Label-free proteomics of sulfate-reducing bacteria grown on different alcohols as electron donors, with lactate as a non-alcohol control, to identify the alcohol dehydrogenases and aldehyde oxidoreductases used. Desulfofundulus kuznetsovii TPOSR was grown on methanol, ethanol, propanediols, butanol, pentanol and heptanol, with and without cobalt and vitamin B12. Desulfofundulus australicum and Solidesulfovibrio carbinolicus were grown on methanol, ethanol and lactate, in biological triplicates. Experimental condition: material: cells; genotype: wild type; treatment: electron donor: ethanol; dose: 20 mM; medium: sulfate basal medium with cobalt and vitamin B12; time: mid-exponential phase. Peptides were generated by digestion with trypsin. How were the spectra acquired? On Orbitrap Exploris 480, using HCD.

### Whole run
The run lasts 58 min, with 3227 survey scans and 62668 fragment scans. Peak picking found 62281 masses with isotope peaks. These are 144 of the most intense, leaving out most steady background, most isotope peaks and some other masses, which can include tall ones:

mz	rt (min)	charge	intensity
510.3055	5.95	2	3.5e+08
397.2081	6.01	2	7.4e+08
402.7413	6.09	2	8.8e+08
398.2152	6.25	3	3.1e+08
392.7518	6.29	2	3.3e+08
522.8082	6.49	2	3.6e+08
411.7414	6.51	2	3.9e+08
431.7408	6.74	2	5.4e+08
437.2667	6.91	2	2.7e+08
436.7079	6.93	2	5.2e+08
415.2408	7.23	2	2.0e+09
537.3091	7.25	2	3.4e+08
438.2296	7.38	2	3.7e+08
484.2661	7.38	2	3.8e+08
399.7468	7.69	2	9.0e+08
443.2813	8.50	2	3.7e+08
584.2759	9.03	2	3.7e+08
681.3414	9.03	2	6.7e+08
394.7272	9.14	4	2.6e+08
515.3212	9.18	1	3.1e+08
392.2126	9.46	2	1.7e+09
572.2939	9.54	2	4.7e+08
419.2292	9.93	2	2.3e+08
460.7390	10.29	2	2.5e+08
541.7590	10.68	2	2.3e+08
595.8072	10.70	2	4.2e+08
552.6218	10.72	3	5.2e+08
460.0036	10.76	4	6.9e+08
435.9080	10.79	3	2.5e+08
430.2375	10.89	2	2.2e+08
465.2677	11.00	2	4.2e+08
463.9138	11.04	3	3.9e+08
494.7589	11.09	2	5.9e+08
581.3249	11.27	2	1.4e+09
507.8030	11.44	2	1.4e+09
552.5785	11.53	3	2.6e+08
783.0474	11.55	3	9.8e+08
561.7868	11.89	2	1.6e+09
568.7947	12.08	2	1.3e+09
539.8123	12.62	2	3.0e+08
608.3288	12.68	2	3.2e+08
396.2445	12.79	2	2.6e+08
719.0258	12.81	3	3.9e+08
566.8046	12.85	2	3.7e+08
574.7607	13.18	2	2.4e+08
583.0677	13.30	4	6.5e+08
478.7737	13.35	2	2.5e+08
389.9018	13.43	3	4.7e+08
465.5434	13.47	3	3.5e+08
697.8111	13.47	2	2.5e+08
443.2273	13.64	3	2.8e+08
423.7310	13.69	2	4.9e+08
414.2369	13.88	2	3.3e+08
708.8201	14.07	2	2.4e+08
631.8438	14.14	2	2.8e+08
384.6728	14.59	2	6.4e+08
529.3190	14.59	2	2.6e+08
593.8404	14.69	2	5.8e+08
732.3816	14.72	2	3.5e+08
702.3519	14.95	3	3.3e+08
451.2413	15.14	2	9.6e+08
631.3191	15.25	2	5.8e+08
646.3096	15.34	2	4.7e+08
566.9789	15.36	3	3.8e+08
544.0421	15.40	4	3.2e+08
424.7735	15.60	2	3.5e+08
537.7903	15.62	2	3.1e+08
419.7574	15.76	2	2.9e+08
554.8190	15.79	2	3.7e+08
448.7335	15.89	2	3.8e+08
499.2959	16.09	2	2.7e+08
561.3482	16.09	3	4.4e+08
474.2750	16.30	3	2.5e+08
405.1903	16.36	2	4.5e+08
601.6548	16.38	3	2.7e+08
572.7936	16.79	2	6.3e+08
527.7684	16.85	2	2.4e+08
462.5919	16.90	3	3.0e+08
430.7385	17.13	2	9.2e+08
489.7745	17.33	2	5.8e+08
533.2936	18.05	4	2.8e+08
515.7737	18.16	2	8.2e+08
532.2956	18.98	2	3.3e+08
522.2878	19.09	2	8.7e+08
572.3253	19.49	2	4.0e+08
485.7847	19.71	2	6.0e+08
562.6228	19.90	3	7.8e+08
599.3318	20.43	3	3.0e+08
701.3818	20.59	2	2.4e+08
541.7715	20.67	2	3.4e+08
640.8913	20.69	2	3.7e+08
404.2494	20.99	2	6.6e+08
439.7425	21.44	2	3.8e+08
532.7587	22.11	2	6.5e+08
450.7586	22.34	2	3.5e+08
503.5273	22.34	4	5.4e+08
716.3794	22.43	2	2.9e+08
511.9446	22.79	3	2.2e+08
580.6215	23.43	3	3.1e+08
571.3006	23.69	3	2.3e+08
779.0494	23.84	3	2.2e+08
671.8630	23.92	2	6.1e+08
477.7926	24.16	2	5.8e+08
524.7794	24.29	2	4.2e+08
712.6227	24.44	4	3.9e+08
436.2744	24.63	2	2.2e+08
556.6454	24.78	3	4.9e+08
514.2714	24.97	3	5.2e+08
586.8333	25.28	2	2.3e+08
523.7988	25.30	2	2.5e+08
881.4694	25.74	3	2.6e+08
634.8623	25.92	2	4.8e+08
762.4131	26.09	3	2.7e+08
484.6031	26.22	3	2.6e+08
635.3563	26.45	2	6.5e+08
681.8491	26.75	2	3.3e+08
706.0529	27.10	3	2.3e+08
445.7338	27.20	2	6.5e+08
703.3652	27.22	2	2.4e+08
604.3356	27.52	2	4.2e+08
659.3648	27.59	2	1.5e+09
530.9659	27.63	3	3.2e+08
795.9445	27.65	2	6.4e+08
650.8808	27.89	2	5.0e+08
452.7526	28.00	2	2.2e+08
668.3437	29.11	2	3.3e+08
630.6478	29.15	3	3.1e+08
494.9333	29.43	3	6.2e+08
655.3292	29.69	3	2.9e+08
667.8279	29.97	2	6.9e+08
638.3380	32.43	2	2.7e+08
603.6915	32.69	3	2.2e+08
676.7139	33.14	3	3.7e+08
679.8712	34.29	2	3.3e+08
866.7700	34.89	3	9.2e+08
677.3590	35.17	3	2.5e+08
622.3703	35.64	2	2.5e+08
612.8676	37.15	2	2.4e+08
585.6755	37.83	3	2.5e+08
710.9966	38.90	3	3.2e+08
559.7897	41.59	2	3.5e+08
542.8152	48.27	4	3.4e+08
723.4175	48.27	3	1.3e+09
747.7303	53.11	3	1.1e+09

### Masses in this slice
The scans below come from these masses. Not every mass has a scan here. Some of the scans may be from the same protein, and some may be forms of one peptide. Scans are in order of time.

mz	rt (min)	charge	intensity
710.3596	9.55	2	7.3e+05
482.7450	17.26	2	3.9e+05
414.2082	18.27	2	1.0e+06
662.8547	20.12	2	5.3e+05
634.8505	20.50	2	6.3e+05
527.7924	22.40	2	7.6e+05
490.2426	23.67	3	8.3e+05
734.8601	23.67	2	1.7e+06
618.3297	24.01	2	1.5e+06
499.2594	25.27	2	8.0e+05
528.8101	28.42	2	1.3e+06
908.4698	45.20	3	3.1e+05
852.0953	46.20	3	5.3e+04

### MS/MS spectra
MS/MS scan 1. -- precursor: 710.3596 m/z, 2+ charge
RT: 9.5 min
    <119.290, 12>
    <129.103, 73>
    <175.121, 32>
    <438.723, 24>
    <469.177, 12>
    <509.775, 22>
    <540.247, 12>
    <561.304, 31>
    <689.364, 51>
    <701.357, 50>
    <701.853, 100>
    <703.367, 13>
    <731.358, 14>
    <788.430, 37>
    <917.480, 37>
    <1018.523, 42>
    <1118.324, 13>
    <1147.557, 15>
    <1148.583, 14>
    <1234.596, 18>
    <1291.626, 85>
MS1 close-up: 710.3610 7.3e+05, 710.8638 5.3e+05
Peptide: KGSETEVQSGLER
Chance of being right: 99%
Annotated peaks:
701.853  p-NH3^2
1291.626  y12
689.364  y6
701.357  p-H2O^2
1018.523  y9
788.430  y7
917.480  y8
175.121  y1
561.304  y5
509.775  y9^2
1234.596  y11
1147.557  y10
731.358  b7
703.367  a7

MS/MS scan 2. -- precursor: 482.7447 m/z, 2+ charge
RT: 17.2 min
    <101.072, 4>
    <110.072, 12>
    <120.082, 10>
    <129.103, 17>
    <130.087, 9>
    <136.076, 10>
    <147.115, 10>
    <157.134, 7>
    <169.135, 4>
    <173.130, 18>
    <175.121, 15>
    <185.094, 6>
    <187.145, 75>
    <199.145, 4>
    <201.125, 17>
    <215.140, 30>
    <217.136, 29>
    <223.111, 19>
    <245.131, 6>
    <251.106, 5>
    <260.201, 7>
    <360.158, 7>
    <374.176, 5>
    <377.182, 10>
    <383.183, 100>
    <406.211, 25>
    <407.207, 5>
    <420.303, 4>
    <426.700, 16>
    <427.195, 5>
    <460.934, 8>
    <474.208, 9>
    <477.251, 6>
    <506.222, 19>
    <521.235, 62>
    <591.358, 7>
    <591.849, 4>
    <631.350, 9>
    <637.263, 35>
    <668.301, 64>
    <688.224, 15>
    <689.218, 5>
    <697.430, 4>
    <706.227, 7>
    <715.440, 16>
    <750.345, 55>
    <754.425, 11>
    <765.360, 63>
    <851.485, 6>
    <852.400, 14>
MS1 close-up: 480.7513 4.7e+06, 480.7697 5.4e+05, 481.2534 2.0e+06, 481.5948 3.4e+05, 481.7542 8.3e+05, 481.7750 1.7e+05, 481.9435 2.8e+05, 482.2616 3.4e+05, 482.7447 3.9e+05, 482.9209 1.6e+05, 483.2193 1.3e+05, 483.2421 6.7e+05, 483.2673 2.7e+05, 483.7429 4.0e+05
Peptide: TLLMESDR
Chance of being right: 90%
Annotated peaks:
187.145  a2
750.345  y6
637.263  y5
215.140  b2
506.222  y4
175.121  y1
377.182  y3
360.158  y3-NH3
374.176  internal LME

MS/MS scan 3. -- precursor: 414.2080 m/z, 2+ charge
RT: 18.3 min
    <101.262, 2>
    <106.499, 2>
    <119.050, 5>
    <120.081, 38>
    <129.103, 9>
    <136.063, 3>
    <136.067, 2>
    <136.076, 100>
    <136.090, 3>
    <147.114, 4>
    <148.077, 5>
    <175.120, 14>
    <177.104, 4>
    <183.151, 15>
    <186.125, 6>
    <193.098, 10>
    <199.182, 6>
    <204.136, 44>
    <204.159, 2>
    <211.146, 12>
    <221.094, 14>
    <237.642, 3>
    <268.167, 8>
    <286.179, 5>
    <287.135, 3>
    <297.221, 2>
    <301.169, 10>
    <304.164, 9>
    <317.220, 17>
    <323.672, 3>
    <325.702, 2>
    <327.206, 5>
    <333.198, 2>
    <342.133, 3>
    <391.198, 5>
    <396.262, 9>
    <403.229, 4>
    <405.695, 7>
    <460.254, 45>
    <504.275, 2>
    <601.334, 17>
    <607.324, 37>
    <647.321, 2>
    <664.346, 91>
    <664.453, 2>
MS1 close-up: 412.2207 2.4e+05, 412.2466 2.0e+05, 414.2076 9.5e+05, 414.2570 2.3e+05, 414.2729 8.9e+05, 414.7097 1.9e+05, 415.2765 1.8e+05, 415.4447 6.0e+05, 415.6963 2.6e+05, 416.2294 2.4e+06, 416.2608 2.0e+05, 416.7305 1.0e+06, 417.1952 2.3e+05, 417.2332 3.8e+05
Peptide: YGFGVER
Chance of being right: 99%
Annotated peaks:
136.076  immonium Y
664.346  y6
460.254  y4
120.081  immonium F
607.324  y5
221.094  b2
175.120  y1
193.098  a2
304.164  y2
405.695  p-NH3^2
403.229  y3
287.135  y2-NH3
323.672  y6-H2O^2
647.321  y6-NH3

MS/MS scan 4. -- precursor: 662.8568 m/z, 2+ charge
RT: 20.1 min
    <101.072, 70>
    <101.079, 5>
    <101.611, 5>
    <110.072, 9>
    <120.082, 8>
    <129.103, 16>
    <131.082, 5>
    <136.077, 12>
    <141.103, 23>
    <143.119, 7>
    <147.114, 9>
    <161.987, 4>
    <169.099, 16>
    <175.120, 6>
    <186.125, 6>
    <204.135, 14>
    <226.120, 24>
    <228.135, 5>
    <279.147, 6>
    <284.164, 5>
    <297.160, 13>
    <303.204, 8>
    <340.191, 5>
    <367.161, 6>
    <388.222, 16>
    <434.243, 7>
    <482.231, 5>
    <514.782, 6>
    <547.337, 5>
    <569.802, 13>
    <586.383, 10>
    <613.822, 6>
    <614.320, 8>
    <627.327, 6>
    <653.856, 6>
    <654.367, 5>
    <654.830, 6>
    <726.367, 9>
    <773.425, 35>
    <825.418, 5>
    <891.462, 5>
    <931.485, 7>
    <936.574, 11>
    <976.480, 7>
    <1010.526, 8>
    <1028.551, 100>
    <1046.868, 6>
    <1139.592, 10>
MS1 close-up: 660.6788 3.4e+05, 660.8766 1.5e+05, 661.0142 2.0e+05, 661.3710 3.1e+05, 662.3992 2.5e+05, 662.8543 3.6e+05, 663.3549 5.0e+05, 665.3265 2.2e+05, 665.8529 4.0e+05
Peptide: APQPGTPEIMVGK
Chance of being right: 99%
Annotated peaks:
1028.551  y10
101.072  immonium Q
773.425  y7
226.120  internal PQ
141.103  a2
129.103  y1-H2O
169.099  b2
204.135  y2
297.160  b3
569.802  y11-H2O^2
1139.592  y11-NH3
147.114  y1
303.204  y3
1010.526  y10-H2O
931.485  y9
434.243  y4
186.125  y2-H2O
627.327  y12^2
514.782  y10^2
653.856  p-H2O^2
279.147  b3-H2O
547.337  y5
891.462  b9
340.191  internal PEI
482.231  internal PGTPE

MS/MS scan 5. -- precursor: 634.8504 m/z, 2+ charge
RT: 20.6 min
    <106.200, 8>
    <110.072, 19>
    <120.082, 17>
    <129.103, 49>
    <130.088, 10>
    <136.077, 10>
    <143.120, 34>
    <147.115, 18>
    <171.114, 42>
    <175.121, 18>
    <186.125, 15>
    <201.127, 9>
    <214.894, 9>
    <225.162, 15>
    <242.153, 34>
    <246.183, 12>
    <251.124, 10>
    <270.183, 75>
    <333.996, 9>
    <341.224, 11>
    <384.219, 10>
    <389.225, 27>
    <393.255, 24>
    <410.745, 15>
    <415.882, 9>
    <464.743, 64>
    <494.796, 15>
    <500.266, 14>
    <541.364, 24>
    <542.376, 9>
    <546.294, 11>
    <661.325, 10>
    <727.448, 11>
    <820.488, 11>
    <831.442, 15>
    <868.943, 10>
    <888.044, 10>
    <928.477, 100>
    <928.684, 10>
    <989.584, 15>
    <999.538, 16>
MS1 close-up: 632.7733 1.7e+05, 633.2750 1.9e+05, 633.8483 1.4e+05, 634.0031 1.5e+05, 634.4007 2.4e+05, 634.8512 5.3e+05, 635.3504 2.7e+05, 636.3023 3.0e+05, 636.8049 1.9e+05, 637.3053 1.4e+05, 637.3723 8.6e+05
Peptide: GIVAPGLDGAAAEK
Chance of being right: 90%
Annotated peaks:
928.477  y10
270.183  b3
464.743  y10^2
129.103  y1-H2O
171.114  b2
143.120  a2
147.115  y1
999.538  y11
831.442  y9
500.266  y11^2
341.224  b4
546.294  y6
661.325  y7
130.088  y1-NH3

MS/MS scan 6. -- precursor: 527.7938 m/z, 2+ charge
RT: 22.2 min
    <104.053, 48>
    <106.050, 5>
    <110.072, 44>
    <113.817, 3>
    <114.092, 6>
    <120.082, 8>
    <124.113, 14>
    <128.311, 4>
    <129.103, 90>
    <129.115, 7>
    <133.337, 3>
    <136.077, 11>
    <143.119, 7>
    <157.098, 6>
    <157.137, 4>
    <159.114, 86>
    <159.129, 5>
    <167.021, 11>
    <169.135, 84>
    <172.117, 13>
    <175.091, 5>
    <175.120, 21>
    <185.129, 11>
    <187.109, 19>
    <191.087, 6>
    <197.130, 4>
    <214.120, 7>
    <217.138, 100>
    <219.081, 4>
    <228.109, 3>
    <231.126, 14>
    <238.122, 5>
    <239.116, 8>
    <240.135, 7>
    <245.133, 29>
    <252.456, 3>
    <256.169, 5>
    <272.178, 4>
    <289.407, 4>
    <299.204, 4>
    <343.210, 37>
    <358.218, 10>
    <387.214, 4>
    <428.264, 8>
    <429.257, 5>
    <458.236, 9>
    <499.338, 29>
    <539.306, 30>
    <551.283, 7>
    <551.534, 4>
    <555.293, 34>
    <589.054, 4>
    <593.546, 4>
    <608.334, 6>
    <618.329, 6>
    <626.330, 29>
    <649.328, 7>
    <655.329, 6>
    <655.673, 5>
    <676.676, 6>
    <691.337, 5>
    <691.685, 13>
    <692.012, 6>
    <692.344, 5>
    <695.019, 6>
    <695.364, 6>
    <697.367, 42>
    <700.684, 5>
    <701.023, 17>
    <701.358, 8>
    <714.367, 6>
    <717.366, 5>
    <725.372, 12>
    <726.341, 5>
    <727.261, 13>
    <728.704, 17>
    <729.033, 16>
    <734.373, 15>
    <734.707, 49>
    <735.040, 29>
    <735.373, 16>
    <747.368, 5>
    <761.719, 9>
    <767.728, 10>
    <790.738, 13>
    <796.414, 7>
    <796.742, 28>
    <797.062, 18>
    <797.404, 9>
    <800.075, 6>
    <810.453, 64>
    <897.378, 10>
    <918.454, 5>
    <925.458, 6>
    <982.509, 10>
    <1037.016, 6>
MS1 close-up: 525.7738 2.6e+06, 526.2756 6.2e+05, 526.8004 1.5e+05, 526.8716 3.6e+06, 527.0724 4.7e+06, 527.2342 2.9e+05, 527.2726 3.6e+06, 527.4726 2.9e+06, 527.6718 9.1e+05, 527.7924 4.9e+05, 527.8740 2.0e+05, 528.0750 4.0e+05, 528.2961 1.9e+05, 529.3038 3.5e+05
Peptide: MILAAPDARP
Chance of being right: 99%
Annotated peaks:
217.138  a2
810.453  y8
104.053  immonium M
697.367  y7
343.210  y3
555.293  y5
626.330  y6
245.133  b2
358.218  b3
458.236  y4
240.135  internal AAP
129.115  immonium R
256.169  internal LAA
429.257  b4

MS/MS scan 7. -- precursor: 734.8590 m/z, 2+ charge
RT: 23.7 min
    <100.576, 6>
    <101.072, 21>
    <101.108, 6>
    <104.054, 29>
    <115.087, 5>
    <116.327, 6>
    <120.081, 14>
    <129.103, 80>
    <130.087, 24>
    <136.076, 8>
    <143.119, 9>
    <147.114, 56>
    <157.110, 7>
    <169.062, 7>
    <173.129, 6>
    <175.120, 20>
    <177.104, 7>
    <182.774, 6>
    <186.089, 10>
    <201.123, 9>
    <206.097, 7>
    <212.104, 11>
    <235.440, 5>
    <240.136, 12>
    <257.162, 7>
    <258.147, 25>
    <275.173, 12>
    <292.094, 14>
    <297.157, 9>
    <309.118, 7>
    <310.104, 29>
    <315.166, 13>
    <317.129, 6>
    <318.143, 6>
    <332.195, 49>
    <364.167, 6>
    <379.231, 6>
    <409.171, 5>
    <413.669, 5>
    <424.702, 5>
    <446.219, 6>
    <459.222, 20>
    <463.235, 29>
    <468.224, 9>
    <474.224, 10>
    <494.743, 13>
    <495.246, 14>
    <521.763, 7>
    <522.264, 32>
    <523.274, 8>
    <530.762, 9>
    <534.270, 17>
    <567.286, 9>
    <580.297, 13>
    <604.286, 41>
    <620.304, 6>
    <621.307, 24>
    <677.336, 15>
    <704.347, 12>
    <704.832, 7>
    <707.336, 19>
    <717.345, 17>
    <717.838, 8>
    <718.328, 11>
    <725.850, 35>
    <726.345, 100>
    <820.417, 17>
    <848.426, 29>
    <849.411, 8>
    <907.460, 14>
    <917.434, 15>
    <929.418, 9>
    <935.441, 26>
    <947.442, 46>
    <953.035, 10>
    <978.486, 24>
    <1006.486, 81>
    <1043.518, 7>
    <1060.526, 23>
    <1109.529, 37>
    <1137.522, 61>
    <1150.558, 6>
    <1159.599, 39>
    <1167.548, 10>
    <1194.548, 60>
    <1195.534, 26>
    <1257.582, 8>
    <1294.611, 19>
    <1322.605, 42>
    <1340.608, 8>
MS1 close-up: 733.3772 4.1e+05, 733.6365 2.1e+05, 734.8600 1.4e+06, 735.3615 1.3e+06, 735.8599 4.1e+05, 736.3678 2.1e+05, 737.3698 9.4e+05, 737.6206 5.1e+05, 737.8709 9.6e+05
Peptide: RGNFEMLSAMGQK
Chance of being right: 99%
Annotated peaks:
726.345  p-NH3^2
1006.486  b9
129.103  y1-H2O
1137.522  b10
1194.548  b11
147.114  y1
332.195  y3
1322.605  b12
604.286  b5
1109.529  a10
725.850  p-H2O^2
104.054  immonium M
463.235  y4
935.441  b8
258.147  y2-NH3
130.087  y1-NH3
978.486  a9
621.307  y6
101.072  immonium Q
459.222  b8-H2O^2
1294.611  y12-H2O
534.270  y5
917.434  b8-H2O
495.246  b9-H2O^2 iso1
120.081  immonium F
494.743  b9-H2O^2
315.166  y3-NH3
275.173  y2
186.089  internal GQ
201.123  internal LS
468.224  b8^2
257.162  y2-H2O
173.129  internal LS-CO
317.129  internal MGQ
101.108  immonium K

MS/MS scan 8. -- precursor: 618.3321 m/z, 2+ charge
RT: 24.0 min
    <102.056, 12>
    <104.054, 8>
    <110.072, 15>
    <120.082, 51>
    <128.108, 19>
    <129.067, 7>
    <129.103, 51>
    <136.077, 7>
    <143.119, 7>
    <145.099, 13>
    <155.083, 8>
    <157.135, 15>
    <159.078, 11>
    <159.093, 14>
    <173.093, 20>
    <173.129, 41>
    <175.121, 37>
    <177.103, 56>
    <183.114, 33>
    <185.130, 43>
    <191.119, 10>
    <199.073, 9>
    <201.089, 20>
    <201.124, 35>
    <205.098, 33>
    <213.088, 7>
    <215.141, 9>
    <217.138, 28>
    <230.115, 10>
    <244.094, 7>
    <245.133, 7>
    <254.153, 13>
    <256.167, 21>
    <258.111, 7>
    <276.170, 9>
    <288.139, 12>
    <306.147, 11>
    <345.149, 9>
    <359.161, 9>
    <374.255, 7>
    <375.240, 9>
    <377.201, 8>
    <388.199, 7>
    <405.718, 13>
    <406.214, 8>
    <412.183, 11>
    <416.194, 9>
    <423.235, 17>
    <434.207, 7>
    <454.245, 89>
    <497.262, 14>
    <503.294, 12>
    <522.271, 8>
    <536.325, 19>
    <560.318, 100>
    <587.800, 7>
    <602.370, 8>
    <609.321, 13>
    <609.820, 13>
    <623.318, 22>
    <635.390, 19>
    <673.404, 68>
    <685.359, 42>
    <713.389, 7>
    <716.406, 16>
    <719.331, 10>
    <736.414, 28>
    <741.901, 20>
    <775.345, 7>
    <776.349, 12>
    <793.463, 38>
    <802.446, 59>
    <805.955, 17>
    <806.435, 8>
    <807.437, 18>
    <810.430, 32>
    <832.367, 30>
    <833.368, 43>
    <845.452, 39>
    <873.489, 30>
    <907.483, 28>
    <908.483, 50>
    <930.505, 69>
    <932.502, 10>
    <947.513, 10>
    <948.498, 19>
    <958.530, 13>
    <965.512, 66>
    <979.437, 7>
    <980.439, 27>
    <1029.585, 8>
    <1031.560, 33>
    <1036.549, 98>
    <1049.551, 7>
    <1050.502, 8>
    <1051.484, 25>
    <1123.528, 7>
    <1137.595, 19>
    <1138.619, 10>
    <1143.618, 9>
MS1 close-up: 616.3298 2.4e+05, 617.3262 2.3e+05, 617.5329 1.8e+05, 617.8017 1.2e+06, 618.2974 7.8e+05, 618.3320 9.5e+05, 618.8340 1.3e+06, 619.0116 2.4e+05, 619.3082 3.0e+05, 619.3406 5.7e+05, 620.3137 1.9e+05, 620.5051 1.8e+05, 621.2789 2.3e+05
Peptide: GFTGAEIGQSLR
Chance of being right: 90%
Annotated peaks:
560.318  y5
930.505  y9
673.404  y6
802.446  y7
177.103  a2
120.082  immonium F
175.121  y1
1031.560  y10
205.098  b2
873.489  y8
609.820  p-NH3^2
609.321  p-H2O^2
288.139  b3-H2O
102.056  immonium E
503.294  y4
306.147  b3
230.115  internal TGA
359.161  internal TGAE
375.240  y3
416.194  b5-H2O
406.214  a5
434.207  b5
258.111  internal GAE
Probable co-eluting peptide: MIKLPENAIEDQVAKR, 3+, precursor 619.01. Ions: b2 245.133, y3 374.255, y6 716.406, y7 845.452, y10 1143.618

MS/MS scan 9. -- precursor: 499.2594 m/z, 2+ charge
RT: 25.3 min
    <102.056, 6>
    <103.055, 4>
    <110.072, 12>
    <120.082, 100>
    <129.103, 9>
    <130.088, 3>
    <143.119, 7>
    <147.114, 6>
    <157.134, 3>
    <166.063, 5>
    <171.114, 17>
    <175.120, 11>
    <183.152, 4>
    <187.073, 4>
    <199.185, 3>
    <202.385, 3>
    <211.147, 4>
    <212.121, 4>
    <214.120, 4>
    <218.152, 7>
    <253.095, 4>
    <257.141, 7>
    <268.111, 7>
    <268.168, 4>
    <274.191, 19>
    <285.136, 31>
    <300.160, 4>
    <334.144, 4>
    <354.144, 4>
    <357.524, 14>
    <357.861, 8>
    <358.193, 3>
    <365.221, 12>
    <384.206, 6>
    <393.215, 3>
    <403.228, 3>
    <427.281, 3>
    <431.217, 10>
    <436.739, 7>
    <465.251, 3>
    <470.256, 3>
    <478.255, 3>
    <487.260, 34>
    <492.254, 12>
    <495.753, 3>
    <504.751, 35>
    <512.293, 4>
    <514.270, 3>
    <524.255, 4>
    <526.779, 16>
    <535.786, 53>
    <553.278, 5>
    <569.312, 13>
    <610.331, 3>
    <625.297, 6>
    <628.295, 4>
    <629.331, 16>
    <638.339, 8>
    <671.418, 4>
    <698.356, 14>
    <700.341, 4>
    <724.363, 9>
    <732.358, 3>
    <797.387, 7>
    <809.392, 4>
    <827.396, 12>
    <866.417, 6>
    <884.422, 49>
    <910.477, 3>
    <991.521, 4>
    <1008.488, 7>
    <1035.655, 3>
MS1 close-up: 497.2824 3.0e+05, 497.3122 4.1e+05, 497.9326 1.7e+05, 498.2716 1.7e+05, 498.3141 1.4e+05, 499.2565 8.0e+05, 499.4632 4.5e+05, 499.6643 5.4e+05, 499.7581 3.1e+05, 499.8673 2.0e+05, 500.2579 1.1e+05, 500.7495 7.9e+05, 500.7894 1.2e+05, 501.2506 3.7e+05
Peptide: LGEEGFFAK
Chance of being right: 90%
Annotated peaks:
120.082  immonium F
884.422  y8
171.114  b2
698.356  y6
569.312  y5
827.396  y7
365.221  y3
129.103  y1-H2O
143.119  a2
218.152  y2
147.114  y1
866.417  y8-H2O
102.056  immonium E
512.293  y4
300.160  b3
809.392  y7-H2O
334.144  internal EGF
130.088  y1-NH3

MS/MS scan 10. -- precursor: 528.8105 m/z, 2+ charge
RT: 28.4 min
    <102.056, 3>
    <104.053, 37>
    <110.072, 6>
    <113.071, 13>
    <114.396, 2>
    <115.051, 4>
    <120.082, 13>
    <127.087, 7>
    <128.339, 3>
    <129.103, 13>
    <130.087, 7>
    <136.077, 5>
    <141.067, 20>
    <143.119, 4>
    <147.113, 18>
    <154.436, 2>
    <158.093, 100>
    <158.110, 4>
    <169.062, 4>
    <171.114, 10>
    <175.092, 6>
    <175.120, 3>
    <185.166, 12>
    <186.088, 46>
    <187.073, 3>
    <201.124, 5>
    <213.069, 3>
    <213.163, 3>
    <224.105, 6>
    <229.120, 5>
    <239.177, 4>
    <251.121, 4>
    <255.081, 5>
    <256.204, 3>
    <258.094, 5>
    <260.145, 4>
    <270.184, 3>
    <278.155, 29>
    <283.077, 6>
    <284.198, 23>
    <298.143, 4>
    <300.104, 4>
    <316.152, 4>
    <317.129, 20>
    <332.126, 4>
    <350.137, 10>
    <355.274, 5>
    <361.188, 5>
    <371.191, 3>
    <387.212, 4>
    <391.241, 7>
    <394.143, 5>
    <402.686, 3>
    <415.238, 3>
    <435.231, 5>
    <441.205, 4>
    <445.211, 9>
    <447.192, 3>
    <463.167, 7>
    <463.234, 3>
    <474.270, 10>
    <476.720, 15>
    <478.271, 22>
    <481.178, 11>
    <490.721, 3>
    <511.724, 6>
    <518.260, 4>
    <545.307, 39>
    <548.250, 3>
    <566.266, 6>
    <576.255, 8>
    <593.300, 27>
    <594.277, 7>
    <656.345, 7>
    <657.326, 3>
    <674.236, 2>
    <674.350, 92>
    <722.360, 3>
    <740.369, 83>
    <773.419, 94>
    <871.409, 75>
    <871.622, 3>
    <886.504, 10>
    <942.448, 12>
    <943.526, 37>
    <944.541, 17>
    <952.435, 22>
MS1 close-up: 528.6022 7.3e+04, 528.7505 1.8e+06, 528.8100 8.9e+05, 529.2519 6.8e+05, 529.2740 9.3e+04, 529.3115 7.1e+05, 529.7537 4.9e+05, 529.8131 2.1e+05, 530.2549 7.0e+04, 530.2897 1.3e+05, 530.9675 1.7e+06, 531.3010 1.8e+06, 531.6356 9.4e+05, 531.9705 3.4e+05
Peptide: LGIVEALREG
Chance of being right: 99%
Annotated peaks:
773.419  y7
674.350  y6
545.307  y5
943.526  y9
284.198  b3
886.504  y8
171.114  b2
474.270  y4
656.345  y6-H2O
361.188  y3
143.119  a2
387.212  y7^2
102.056  immonium E
657.326  y6-NH3
256.204  a3
270.184  internal GIV
187.073  y2-H2O
Probable co-eluting peptide: NAMFDSIMK, 2+, precursor 528.75. Ions: y1 147.113, b2 186.088, y2 278.155, b3 317.129, y3 391.241, y4 478.271, y5 593.300, y6 740.369, y7 871.409, y8 942.448

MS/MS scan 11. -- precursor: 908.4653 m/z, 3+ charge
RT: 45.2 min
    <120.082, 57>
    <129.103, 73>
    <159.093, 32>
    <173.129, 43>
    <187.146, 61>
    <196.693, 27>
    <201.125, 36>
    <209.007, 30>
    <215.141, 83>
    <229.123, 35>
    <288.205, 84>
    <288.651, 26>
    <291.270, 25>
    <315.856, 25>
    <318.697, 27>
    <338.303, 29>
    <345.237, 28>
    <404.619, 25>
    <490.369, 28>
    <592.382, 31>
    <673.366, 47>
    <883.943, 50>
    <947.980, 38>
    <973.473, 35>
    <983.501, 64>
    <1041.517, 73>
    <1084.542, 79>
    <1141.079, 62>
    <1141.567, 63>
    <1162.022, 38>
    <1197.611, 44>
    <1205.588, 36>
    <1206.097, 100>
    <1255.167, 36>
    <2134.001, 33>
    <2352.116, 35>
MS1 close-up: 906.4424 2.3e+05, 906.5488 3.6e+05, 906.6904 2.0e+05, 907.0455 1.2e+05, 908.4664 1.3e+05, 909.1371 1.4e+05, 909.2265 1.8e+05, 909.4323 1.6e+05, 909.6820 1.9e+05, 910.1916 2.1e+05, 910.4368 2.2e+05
Peptide: TLVELSDAQSPFFGEMALLDRDIR
Chance of being right: 90%
Annotated peaks:
1206.097  y21^2 iso1
288.205  y2
215.141  b2
1084.542  y19^2
983.501  y17^2
1141.567  b11
1141.079  y20^2
187.146  a2
120.082  immonium F
883.943  y15^2
173.129  internal LS-CO
947.980  y16^2
1205.588  y21^2
201.125  internal LS

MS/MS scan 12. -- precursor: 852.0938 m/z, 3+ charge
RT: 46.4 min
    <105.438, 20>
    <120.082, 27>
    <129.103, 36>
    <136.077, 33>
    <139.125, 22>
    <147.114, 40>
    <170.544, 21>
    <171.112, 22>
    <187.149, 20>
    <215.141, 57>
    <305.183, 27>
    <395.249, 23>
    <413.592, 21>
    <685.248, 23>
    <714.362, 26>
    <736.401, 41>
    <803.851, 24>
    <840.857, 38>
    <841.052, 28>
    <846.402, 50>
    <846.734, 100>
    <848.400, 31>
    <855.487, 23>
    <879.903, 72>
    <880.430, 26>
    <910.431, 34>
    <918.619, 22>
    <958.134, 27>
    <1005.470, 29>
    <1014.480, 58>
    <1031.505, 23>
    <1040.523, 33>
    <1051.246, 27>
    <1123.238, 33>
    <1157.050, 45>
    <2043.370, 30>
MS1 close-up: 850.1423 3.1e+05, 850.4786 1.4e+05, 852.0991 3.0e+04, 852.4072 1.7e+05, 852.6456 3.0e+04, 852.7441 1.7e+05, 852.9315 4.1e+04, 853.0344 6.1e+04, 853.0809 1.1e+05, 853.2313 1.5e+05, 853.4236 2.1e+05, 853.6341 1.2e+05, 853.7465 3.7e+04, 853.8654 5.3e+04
Peptide: no confident match

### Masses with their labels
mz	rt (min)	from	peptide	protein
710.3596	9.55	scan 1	KGSETEVQSGLER	Multidrug ABC transporter permease (A0A4P6HLU5)
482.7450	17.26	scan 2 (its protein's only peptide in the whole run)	TLLMESDR	Uncharacterized protein (A0A4P6HIG1) (rests on one peptide)
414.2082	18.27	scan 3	YGFGVER	Riboflavin biosynthesis protein (A0A4P6I4J4)
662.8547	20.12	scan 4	APQPGTPEIMVGK	Multidrug ABC transporter permease (A0A4P6HLU5)
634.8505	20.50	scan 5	GIVAPGLDGAAAEK	Cyclic nucleotide-binding domain-containing protein (A0A4P6HJ55)
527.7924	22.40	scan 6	MILAAPDARP	Riboflavin biosynthesis protein (A0A4P6I4J4)
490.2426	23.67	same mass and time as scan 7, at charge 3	RGNFEMLSAMGQK	Riboflavin biosynthesis protein (A0A4P6I4J4)
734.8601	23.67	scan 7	RGNFEMLSAMGQK	Riboflavin biosynthesis protein (A0A4P6I4J4)
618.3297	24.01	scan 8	GFTGAEIGQSLR	Multidrug ABC transporter permease (A0A4P6HLU5)
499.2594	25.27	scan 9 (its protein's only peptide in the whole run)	LGEEGFFAK	fructokinase (A0A4P6HXL9) (rests on one peptide)
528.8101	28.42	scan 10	LGIVEALREG	Multidrug ABC transporter permease (A0A4P6HLU5)
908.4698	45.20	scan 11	TLVELSDAQSPFFGEMALLDRDIR	Cyclic nucleotide-binding domain-containing protein (A0A4P6HJ55)
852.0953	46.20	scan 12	not assigned	-

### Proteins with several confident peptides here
- Scans 1, 4, 8 and 10: 4 peptides of Multidrug ABC transporter permease (C3Y92_13450, A0A4P6HLU5, Solidesulfovibrio carbinolicus). These scans cover residues 61-73, 139-151, 156-167 and 379-388 of its 388 residues.
- Scans 3, 6 and 7: 3 peptides of Riboflavin biosynthesis protein (C3Y92_17335, A0A4P6I4J4, Solidesulfovibrio carbinolicus). These scans cover residues 133-152 and 303-312 of its 312 residues.
- Scans 5 and 11: 2 peptides of Cyclic nucleotide-binding domain-containing protein (C3Y92_00620, A0A4P6HJ55, Solidesulfovibrio carbinolicus). These scans cover residues 66-103 of its 175 residues.